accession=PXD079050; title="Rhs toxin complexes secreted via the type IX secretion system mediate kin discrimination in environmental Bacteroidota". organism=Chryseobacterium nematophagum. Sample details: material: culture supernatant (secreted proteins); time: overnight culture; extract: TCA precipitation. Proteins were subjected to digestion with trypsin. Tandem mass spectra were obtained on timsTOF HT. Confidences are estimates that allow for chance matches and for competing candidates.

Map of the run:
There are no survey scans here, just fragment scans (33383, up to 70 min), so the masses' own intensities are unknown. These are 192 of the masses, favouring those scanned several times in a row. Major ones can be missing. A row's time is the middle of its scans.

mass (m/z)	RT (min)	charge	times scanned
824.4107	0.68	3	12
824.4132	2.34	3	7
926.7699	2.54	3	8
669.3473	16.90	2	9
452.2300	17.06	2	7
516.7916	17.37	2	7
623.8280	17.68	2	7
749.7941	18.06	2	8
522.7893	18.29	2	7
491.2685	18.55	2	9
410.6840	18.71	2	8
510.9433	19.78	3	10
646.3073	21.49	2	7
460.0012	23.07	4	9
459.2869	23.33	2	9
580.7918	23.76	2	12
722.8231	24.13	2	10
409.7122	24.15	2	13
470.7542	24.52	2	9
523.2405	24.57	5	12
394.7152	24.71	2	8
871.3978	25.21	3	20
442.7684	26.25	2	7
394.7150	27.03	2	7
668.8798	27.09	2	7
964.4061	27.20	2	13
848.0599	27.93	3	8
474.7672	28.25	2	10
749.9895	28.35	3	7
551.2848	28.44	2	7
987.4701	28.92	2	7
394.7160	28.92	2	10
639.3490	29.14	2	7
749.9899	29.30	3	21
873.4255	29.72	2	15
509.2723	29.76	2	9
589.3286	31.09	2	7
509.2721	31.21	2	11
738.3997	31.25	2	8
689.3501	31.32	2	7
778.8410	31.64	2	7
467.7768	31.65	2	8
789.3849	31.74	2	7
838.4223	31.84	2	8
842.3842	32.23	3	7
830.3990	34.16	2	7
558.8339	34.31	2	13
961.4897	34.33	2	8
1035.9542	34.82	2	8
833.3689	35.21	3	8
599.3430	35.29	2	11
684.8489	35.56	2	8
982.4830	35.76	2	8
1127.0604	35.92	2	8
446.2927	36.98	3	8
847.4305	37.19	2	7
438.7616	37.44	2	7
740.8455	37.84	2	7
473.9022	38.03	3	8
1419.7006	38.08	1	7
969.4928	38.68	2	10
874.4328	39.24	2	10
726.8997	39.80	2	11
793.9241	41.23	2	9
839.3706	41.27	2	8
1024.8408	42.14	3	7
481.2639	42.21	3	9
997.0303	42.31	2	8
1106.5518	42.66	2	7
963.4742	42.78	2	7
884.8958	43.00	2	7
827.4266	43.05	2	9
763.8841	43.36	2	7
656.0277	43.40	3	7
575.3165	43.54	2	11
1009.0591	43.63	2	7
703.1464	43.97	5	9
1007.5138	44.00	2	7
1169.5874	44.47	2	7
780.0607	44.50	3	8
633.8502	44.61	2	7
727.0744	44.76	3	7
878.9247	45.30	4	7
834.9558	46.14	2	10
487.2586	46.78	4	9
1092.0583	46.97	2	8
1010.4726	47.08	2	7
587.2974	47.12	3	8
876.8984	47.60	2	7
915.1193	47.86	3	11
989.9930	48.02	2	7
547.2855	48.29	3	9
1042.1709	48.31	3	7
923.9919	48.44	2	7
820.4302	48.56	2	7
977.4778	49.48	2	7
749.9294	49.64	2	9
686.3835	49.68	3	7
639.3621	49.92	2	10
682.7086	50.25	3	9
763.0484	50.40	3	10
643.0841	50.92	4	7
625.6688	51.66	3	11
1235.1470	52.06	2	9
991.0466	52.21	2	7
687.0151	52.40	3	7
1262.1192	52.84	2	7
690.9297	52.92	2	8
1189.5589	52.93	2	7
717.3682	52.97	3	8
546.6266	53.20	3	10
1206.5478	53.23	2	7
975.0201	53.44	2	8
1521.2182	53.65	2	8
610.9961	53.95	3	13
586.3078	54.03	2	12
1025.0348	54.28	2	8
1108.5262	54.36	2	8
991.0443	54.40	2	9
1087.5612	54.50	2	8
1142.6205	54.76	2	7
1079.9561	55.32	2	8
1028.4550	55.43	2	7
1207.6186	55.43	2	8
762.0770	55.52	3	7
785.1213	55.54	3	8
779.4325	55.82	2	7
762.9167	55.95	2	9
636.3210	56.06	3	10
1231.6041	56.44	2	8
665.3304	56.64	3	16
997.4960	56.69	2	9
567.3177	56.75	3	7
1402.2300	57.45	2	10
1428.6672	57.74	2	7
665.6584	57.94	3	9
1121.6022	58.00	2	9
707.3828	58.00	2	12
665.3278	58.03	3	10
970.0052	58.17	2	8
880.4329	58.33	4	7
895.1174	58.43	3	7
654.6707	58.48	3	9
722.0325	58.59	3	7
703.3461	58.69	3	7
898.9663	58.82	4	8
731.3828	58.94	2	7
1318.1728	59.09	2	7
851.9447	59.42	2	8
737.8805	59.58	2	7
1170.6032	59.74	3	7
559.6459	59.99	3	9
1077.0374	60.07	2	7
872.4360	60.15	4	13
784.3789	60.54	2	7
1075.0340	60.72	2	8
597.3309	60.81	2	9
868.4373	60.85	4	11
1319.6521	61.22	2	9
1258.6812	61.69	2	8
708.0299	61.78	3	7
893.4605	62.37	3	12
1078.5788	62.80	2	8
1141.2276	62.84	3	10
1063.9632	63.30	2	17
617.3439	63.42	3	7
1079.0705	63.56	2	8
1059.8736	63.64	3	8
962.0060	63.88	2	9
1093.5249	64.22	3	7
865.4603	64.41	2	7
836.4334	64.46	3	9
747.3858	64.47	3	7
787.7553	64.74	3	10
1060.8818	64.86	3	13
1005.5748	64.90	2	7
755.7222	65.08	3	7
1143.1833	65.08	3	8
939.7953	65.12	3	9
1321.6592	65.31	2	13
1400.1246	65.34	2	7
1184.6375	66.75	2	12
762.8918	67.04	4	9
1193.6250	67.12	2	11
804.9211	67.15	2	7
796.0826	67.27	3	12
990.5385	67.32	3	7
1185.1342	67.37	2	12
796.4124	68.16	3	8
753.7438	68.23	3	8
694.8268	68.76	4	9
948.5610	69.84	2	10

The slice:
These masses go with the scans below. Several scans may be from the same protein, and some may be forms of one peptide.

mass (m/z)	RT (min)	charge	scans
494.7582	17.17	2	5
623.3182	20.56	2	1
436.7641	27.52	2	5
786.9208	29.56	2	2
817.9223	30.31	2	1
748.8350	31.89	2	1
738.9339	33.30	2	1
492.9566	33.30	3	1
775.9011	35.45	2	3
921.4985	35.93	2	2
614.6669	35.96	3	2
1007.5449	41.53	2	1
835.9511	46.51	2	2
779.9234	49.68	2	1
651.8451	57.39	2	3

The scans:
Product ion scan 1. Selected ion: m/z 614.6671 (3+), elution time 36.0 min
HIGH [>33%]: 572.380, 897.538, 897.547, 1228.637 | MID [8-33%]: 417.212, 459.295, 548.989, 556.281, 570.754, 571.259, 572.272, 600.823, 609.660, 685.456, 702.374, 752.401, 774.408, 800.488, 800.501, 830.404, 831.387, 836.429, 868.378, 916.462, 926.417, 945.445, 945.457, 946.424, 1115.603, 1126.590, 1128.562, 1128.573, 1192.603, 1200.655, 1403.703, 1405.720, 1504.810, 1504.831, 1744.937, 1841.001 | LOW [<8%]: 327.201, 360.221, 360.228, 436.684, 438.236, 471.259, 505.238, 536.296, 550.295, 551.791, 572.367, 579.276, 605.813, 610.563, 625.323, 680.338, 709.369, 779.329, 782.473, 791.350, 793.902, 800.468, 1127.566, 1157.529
Fragment annotation: 360.221 = y3, 459.295 = y4, 572.380 = y5, 685.456 = y6, 800.488 = y7, 897.538 = y8, 702.374 = b7, 831.387 = b8, 945.445 = b9, 1157.529 = b11, 579.276 = b11^2, 782.473 = y7-H2O, 570.754 = b11-NH3^2, 327.201 = int(IVN)
Call: MKGLQSGENPDLIVNVK (confidence 0.99)
Protein: DUF4136 domain-containing protein (D1632_07305, A0A3M7L9H9)

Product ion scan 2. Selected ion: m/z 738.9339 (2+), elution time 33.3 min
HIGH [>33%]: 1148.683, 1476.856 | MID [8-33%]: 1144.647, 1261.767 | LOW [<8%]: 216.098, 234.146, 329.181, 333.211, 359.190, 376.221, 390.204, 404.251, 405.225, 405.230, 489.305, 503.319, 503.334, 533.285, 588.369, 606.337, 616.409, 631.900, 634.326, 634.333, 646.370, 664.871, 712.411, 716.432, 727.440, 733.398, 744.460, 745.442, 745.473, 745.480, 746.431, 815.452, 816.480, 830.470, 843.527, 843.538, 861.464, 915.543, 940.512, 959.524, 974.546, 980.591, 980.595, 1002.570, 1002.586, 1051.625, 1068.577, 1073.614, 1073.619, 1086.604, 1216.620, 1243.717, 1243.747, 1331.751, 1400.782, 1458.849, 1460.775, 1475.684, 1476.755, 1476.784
Fragment annotation: 234.146 = y2, 333.211 = y3, 404.251 = y4, 503.319 = y5, 616.409 = y6, 744.460 = y7, 843.527 = y8, 980.591 = y9, 1051.625 = y10, 1148.683 = y11, 1261.767 = y12, 216.098 = b2, 329.181 = b3, 634.333 = b6, 733.398 = b7, 861.464 = b8, 974.546 = b9, 1073.614 = b10, 1144.647 = b11, 1243.717 = b12, 727.440 = y7-NH3, 1243.747 = y12-H2O, 606.337 = a6, 1476.856 = precursor, 405.225 = int(PAHV), 533.285 = int(PAHVQ), 646.370 = int(PAHVQL)
Call: SQLPAHVQLVAVSK (confidence 0.99)
Protein: Pyridoxal phosphate homeostasis protein (D1632_10105, A0A3M7LAZ3)
Probably mixed in: FLEQQNQVLQTK, charge 2, m/z 738.40; its peaks: 376.221 = y3, 390.204 = b3, 489.305 = y4, 588.369 = y5, 716.432 = y6, 830.470 = y7

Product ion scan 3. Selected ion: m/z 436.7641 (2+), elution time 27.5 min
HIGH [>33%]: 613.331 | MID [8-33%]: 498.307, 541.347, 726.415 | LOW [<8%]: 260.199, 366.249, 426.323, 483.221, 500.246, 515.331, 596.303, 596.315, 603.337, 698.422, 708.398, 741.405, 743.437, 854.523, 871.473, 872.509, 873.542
Fragment annotation: 260.199 = y2, 603.337 = y5, 498.307 = b4, 613.331 = b5, 726.415 = b6, 366.249 = b3-NH3, 596.303 = b5-NH3, 698.422 = a6, 500.246 = int(RIDD)
Call: LRIDDLK (confidence 0.98)
Protein: DUF4136 domain-containing protein (D1632_07305, A0A3M7L9H9)

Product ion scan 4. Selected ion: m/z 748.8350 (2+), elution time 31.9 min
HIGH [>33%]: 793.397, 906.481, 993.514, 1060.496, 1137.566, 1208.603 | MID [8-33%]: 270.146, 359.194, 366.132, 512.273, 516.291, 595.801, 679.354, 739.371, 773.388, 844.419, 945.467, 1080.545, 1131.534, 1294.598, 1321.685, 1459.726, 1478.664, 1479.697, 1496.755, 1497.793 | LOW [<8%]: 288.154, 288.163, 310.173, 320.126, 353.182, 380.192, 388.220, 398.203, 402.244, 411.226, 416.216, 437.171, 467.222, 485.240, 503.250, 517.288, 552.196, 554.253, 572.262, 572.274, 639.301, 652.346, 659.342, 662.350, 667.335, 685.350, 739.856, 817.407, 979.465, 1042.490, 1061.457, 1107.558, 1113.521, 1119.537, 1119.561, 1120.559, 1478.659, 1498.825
Fragment annotation: 310.173 = y2, 411.226 = y3, 512.273 = y4, 659.342 = y5, 773.388 = y6, 844.419 = y7, 945.467 = y8, 1060.496 = y9, 1131.534 = y10, 1294.598 = y11, 366.132 = b3, 437.171 = b4, 552.196 = b5, 1042.490 = y9-H2O, 1113.521 = y10-H2O, 639.301 = y11-NH3^2
Call: SDYADTANFTTYK (confidence 0.99)
Protein: DUF4136 domain-containing protein (D1632_07305, A0A3M7L9H9)
Probably mixed in: SSLAGSSINYNINR, charge 2, m/z 748.38; its peaks: 288.154 = b3, 359.194 = b4, 402.244 = y3, 416.216 = b5, 503.250 = b6, 516.291 = y4, 679.354 = y5, 793.397 = y6, 817.407 = b9, 906.481 = y7, 993.514 = y8, 1080.545 = y9, 1137.566 = y10, 1208.603 = y11, 1321.685 = y12

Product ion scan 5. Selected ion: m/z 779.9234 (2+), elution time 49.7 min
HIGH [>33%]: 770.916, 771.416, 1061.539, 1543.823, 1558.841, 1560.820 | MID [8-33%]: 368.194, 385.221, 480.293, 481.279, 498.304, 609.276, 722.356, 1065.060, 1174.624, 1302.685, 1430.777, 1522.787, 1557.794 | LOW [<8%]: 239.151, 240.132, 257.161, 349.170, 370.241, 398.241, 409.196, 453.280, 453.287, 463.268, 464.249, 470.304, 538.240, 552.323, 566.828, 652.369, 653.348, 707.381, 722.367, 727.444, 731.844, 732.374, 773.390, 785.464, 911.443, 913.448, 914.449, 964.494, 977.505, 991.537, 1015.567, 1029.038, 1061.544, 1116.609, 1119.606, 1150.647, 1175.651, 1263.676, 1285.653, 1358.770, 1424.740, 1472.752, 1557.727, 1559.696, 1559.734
Fragment annotation: 409.196 = y3, 538.240 = y4, 609.276 = y5, 722.356 = y6, 964.494 = y8, 1061.539 = y9, 1174.624 = y10, 1302.685 = y11, 1430.777 = y12, 257.161 = b2, 385.221 = b3, 498.304 = b4, 1150.647 = b10, 1285.653 = y11-NH3, 239.151 = b2-H2O, 240.132 = b2-NH3, 368.194 = b3-NH3, 480.293 = b4-H2O, 481.279 = b4-NH3, 707.381 = b6-NH3, 566.828 = b10-H2O^2, 1263.676 = b11-H2O, 770.916 = precursor-H2O^2, 771.416 = precursor-NH3^2, 1558.841 = precursor, 653.348 = int(PEILAE)
Call: QKQIPEILAEMMK (confidence 0.99)
Protein: DUF4136 domain-containing protein (D1632_07305, A0A3M7L9H9)

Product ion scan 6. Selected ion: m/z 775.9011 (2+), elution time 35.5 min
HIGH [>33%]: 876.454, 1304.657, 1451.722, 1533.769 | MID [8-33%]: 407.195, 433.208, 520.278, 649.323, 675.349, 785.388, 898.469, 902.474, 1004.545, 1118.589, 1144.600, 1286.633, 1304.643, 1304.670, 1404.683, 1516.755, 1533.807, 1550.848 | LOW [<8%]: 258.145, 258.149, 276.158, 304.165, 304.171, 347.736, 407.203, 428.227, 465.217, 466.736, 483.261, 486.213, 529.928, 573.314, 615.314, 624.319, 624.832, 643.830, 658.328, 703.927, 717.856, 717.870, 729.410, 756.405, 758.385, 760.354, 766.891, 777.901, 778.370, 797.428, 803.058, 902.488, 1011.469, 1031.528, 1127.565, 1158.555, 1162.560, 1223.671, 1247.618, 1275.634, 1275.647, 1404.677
Fragment annotation: 276.158 = y2, 407.195 = y3, 520.278 = y4, 649.323 = y5, 876.454 = y7, 1004.545 = y8, 1118.589 = y9, 1247.618 = y10, 624.319 = y10^2, 1304.657 = y11, 1451.722 = y12, 304.165 = b3, 433.208 = b4, 675.349 = b6, 902.474 = b8, 1031.528 = b9, 1144.600 = b10, 1275.634 = b11, 1404.683 = b12, 258.145 = y2-H2O, 760.354 = y6-NH3, 615.314 = y10-H2O^2, 1286.633 = y11-H2O, 643.830 = y11-H2O^2, 717.856 = y12-NH3^2, 658.328 = b6-NH3, 756.405 = b7-H2O, 1127.565 = b10-NH3, 766.891 = precursor-H2O^2
Call: VFGENKVQELMEK (confidence 0.99)
Protein: Pyridoxal phosphate homeostasis protein (D1632_10105, A0A3M7LAZ3)

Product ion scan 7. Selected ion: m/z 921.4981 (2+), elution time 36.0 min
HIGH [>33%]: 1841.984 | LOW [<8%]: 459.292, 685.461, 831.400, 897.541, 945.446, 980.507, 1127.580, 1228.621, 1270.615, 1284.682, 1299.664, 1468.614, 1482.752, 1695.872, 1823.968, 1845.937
Same neutral mass as scan 1, in a different charge state and at about the same time. Shared peaks include that scan's b8, b9, y4, y6 and y8.
Fragment annotation: 459.292 = y4, 685.461 = y6, 897.541 = y8, 1284.682 = y12, 831.400 = b8, 945.446 = b9, 1270.615 = b12, 1482.752 = b14, 1695.872 = b16, 1841.984 = precursor
Call: MKGLQSGENPDLIVNVK (confidence 0.90)
Protein: DUF4136 domain-containing protein (D1632_07305, A0A3M7L9H9)

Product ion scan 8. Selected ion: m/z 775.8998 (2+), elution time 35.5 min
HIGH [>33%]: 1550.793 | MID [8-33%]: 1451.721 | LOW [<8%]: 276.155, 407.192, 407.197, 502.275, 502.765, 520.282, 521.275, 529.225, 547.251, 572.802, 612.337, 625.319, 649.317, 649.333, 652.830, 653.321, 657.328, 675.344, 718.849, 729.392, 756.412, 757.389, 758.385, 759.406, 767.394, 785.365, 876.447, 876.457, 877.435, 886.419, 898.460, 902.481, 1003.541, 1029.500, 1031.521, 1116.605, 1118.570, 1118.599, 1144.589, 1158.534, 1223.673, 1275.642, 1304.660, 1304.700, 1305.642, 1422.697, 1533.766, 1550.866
The same precursor as scan 6 and at about the same time. Shared peaks include scan 6's y2, y3, y4, y5, y7, y9, y11 and y12.
Fragment annotation: 276.155 = y2, 407.197 = y3, 520.282 = y4, 649.317 = y5, 876.447 = y7, 1118.599 = y9, 1304.660 = y11, 652.830 = y11^2, 1451.721 = y12, 547.251 = b5, 675.344 = b6, 902.481 = b8, 1031.521 = b9, 1144.589 = b10, 572.802 = b10^2, 1275.642 = b11, 502.275 = y4-H2O, 657.328 = b6-H2O, 756.412 = b7-H2O, 757.389 = b7-NH3, 1116.605 = a10, 767.394 = precursor-NH3^2, 1550.793 = precursor
Call: VFGENKVQELMEK (confidence 0.99)
Protein: Pyridoxal phosphate homeostasis protein (D1632_10105, A0A3M7LAZ3)

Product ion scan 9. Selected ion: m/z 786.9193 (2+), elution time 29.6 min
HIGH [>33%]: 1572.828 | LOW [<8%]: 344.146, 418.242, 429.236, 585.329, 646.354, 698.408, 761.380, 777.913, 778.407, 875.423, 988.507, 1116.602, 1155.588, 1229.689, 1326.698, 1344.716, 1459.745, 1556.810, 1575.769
Fragment annotation: 418.242 = y3, 646.354 = y5, 761.380 = y6, 875.423 = y7, 988.507 = y8, 1116.602 = y9, 1229.689 = y10, 1344.716 = y11, 1459.745 = y12, 344.146 = b3, 585.329 = b5, 698.408 = b6, 1155.588 = b10, 1326.698 = y11-H2O, 777.913 = precursor-H2O^2, 778.407 = precursor-NH3^2, 1572.828 = precursor
Call: IDDLKLNDIDKDR (confidence 0.99)
Protein: DUF4136 domain-containing protein (D1632_07305, A0A3M7L9H9)

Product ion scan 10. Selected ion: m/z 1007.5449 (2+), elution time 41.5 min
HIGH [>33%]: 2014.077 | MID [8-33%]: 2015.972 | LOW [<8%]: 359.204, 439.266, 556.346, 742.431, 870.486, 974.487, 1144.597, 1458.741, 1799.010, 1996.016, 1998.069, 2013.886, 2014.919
Fragment annotation: 359.204 = y3, 974.487 = y10, 1144.597 = y12, 1458.741 = y14, 1799.010 = y17, 556.346 = b5, 742.431 = b6, 870.486 = b7, 439.266 = b4-H2O, 2014.077 = precursor
Call: TNKLVWQGIGSGISVDSPR (confidence 0.90)
Protein: DUF4136 domain-containing protein (D1632_07305, A0A3M7L9H9)

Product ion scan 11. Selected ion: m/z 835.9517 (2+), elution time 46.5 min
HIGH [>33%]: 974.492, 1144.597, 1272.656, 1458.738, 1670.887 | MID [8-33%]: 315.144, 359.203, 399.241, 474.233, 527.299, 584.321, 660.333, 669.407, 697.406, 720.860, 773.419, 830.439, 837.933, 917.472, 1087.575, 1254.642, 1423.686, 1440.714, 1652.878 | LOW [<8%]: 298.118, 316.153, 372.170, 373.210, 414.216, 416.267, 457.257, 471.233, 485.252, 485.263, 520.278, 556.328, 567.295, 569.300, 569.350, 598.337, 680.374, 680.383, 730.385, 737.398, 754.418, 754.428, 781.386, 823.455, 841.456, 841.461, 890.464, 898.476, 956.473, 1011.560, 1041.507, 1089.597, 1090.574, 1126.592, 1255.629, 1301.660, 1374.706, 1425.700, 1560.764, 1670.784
Compared with scan 10, the neutral mass is about 343.19 Da lighter. The peaks in common include scan 10's y3, y10, y12 and y14. Shifted by that mass: scan 10's b6 to 399.241 (b3 here), b7 to 527.299 (b4 here).
Fragment annotation: 359.203 = y3, 474.233 = y4, 660.333 = y6, 773.419 = y7, 830.439 = y8, 917.472 = y9, 974.492 = y10, 1087.575 = y11, 1144.597 = y12, 1272.656 = y13, 1458.738 = y14, 399.241 = b3, 527.299 = b4, 584.321 = b5, 697.406 = b6, 754.428 = b7, 841.456 = b8, 898.476 = b9, 1011.560 = b10, 956.473 = y10-H2O, 1126.592 = y12-H2O, 1254.642 = y13-H2O, 1255.629 = y13-NH3, 1440.714 = y14-H2O, 720.860 = y14-H2O^2, 567.295 = b5-NH3, 680.374 = b6-NH3, 737.398 = b7-NH3, 823.455 = b8-H2O, 556.328 = a5, 669.407 = a6, 1670.887 = precursor, 315.144 = int(WQ), 372.170 = int(WQG), 414.216 = int(VWQ), 471.233 = int(VWQG), 485.252 = int(WQGI)
Call: LVWQGIGSGISVDSPR (confidence 0.99)
Protein: DUF4136 domain-containing protein (D1632_07305, A0A3M7L9H9)

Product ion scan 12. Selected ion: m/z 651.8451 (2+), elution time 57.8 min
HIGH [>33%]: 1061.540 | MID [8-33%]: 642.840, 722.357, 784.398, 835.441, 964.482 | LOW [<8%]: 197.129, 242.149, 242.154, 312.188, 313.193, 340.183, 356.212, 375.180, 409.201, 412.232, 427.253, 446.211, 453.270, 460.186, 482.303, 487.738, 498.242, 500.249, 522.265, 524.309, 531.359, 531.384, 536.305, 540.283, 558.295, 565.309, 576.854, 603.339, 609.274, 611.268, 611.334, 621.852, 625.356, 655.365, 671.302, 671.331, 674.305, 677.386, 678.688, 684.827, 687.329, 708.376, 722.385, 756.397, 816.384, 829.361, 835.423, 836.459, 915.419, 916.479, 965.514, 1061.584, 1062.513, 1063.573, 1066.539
Against scan 5, this peptide measures about 256.16 Da lighter. The peaks in common include scan 5's y5, y6, y8 and y9. Shifted by that mass: that scan's b4 to 242.149 (b2 here).
Fragment annotation: 609.274 = y5, 722.357 = y6, 835.441 = y7, 964.482 = y8, 1061.540 = y9, 242.149 = b2, 522.265 = y9-H2O^2, 677.386 = b6-NH3, 642.840 = precursor-H2O^2, 427.253 = int(EILA), 453.270 = int(IPEI), 524.309 = int(PEILA)
Call: QIPEILAEMMK (confidence 0.99)
Protein: DUF4136 domain-containing protein (D1632_07305, A0A3M7L9H9)

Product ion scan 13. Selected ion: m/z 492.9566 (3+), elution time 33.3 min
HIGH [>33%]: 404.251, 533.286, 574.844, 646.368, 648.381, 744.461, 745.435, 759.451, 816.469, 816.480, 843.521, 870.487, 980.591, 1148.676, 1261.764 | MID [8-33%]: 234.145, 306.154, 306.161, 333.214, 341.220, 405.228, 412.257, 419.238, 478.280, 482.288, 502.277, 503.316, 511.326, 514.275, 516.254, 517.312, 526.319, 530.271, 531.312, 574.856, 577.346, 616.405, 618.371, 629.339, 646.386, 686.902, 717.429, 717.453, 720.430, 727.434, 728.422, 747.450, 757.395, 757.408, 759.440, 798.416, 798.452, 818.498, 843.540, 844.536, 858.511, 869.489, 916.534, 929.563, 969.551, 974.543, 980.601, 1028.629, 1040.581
The same neutral mass as scan 2, at another charge and at about the same time. The peaks in common include that scan's y3, y4, y5, y6, y7, y9, y11 and y12.
Fragment annotation: 234.145 = y2, 333.214 = y3, 404.251 = y4, 503.316 = y5, 616.405 = y6, 744.461 = y7, 980.591 = y9, 526.319 = y10^2, 1148.676 = y11, 574.844 = y11^2, 1261.764 = y12, 974.543 = b9, 727.434 = y7-NH3, 482.288 = y9-NH3^2, 517.312 = y10-H2O^2, 686.902 = y13-NH3^2, 306.154 = int(PAH), 341.220 = int(VQL), 405.228 = int(PAHV), 412.257 = int(QLVA), 419.238 = int(LPAH), 478.280 = int(HVQL), 533.286 = int(PAHVQ), 646.368 = int(PAHVQL)
Call: SQLPAHVQLVAVSK (confidence 0.99)
Protein: Pyridoxal phosphate homeostasis protein (D1632_10105, A0A3M7LAZ3)

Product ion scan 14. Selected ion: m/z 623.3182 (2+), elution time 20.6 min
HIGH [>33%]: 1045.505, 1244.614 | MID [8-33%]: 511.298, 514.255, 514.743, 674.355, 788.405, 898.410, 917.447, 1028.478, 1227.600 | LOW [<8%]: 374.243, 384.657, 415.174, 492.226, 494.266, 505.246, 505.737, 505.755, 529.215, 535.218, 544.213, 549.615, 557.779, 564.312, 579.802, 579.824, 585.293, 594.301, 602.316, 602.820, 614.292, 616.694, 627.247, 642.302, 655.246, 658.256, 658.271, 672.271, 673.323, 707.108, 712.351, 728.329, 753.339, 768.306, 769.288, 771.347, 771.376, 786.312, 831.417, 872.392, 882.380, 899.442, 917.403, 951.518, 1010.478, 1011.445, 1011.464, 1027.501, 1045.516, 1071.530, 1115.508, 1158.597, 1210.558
Fragment annotation: 374.243 = y3, 511.298 = y4, 674.355 = y5, 788.405 = y6, 917.447 = y7, 1045.505 = y8, 1158.597 = y9, 579.802 = y9^2, 872.392 = b7, 494.266 = y4-NH3, 771.376 = y6-NH3, 899.442 = y7-H2O, 1027.501 = y8-H2O, 1028.478 = y8-NH3, 514.255 = y8-H2O^2, 514.743 = y8-NH3^2, 415.174 = int(NYH), 529.215 = int(NYHN), 535.218 = int(QENY), 544.213 = int(ENYH)
Call: SIQENYHNIK (confidence 0.99)
Protein: Pyridoxal phosphate homeostasis protein (D1632_10105, A0A3M7LAZ3)

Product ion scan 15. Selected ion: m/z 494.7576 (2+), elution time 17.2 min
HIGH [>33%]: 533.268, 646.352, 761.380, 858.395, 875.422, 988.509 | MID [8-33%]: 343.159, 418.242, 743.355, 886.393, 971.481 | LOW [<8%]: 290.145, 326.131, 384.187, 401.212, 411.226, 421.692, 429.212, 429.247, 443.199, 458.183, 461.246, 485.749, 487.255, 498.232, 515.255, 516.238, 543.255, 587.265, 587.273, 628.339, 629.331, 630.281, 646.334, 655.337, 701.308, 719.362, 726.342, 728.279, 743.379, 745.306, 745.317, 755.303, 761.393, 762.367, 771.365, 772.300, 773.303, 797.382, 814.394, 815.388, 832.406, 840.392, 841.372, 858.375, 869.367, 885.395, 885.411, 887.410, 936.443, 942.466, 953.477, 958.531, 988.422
Compared with scan 9, this peptide measures about 584.32 Da lighter. Recurring here: that scan's y3, y5, y6 and y7.
Fragment annotation: 290.145 = y2, 418.242 = y3, 533.268 = y4, 646.352 = y5, 761.380 = y6, 875.422 = y7, 343.159 = b3, 814.394 = b7, 401.212 = y3-NH3, 515.255 = y4-H2O, 516.238 = y4-NH3, 628.339 = y5-H2O, 629.331 = y5-NH3, 858.395 = y7-NH3, 429.212 = y7-H2O^2, 326.131 = b3-NH3, 485.749 = precursor-H2O^2, 988.509 = precursor
Call: LNDIDKDR (confidence 0.99)
Protein: DUF4136 domain-containing protein (D1632_07305, A0A3M7L9H9)

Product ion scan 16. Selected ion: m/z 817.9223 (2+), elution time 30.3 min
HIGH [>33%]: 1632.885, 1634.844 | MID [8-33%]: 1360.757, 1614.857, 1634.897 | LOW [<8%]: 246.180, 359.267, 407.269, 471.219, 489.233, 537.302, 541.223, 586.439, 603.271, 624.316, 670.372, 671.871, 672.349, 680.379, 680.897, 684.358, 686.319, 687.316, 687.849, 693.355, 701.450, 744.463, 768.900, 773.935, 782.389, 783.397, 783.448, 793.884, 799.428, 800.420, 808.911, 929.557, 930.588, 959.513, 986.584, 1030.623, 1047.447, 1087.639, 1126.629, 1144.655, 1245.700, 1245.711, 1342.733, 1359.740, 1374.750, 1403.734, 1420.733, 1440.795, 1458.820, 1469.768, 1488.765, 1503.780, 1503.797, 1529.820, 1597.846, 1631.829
Fragment annotation: 744.463 = y6, 986.584 = y8, 1087.639 = y9, 1374.750 = y12, 1503.797 = y13, 808.911 = precursor-H2O^2, 1634.844 = precursor
Call: MESEATEIKEVQLK (confidence 0.90)
Protein: Carboxypeptidase regulatory-like domain-containing protein (D1632_01955, A0A3M7LF85)
Probably mixed in: SSVNTNTLDDKVLVK, charge 2, m/z 816.94; its peaks: 246.180 = y2, 359.267 = y3, 489.233 = b5, 603.271 = b6, 1030.623 = y9, 1144.655 = y10, 1245.711 = y11, 1458.820 = y13

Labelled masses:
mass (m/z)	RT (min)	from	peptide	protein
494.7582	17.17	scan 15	LNDIDKDR	DUF4136 domain-containing protein (A0A3M7L9H9)
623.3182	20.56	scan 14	SIQENYHNIK	Pyridoxal phosphate homeostasis protein (A0A3M7LAZ3)
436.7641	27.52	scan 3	LRIDDLK	DUF4136 domain-containing protein (A0A3M7L9H9)
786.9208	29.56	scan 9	IDDLKLNDIDKDR	DUF4136 domain-containing protein (A0A3M7L9H9)
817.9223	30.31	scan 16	MESEATEIKEVQLK	Carboxypeptidase regulatory-like domain-containing protein (A0A3M7LF85)
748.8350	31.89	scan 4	SDYADTANFTTYK	DUF4136 domain-containing protein (A0A3M7L9H9)
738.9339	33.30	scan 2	SQLPAHVQLVAVSK	Pyridoxal phosphate homeostasis protein (A0A3M7LAZ3)
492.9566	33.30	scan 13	SQLPAHVQLVAVSK	Pyridoxal phosphate homeostasis protein (A0A3M7LAZ3)
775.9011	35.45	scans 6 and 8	VFGENKVQELMEK	Pyridoxal phosphate homeostasis protein (A0A3M7LAZ3)
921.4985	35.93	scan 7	MKGLQSGENPDLIVNVK	DUF4136 domain-containing protein (A0A3M7L9H9)
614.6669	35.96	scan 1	MKGLQSGENPDLIVNVK	DUF4136 domain-containing protein (A0A3M7L9H9)
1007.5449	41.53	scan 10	TNKLVWQGIGSGISVDSPR	DUF4136 domain-containing protein (A0A3M7L9H9)
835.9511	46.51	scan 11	LVWQGIGSGISVDSPR	DUF4136 domain-containing protein (A0A3M7L9H9)
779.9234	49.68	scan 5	QKQIPEILAEMMK	DUF4136 domain-containing protein (A0A3M7L9H9)
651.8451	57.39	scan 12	QIPEILAEMMK	DUF4136 domain-containing protein (A0A3M7L9H9)

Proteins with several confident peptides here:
- Scans 1, 3, 4, 5, 7, 9, 10, 11, 12 and 15: 9 peptides of DUF4136 domain-containing protein (D1632_07305, A0A3M7L9H9). These scans cover residues 25-37, 41-55, 66-82, 134-152 and 155-167 of its 174 residues.
- Scans 2, 6, 8, 13 and 14: 3 peptides of Pyridoxal phosphate homeostasis protein (D1632_10105, A0A3M7LAZ3). These scans cover residues 2-25 and 42-54 of its 219 residues.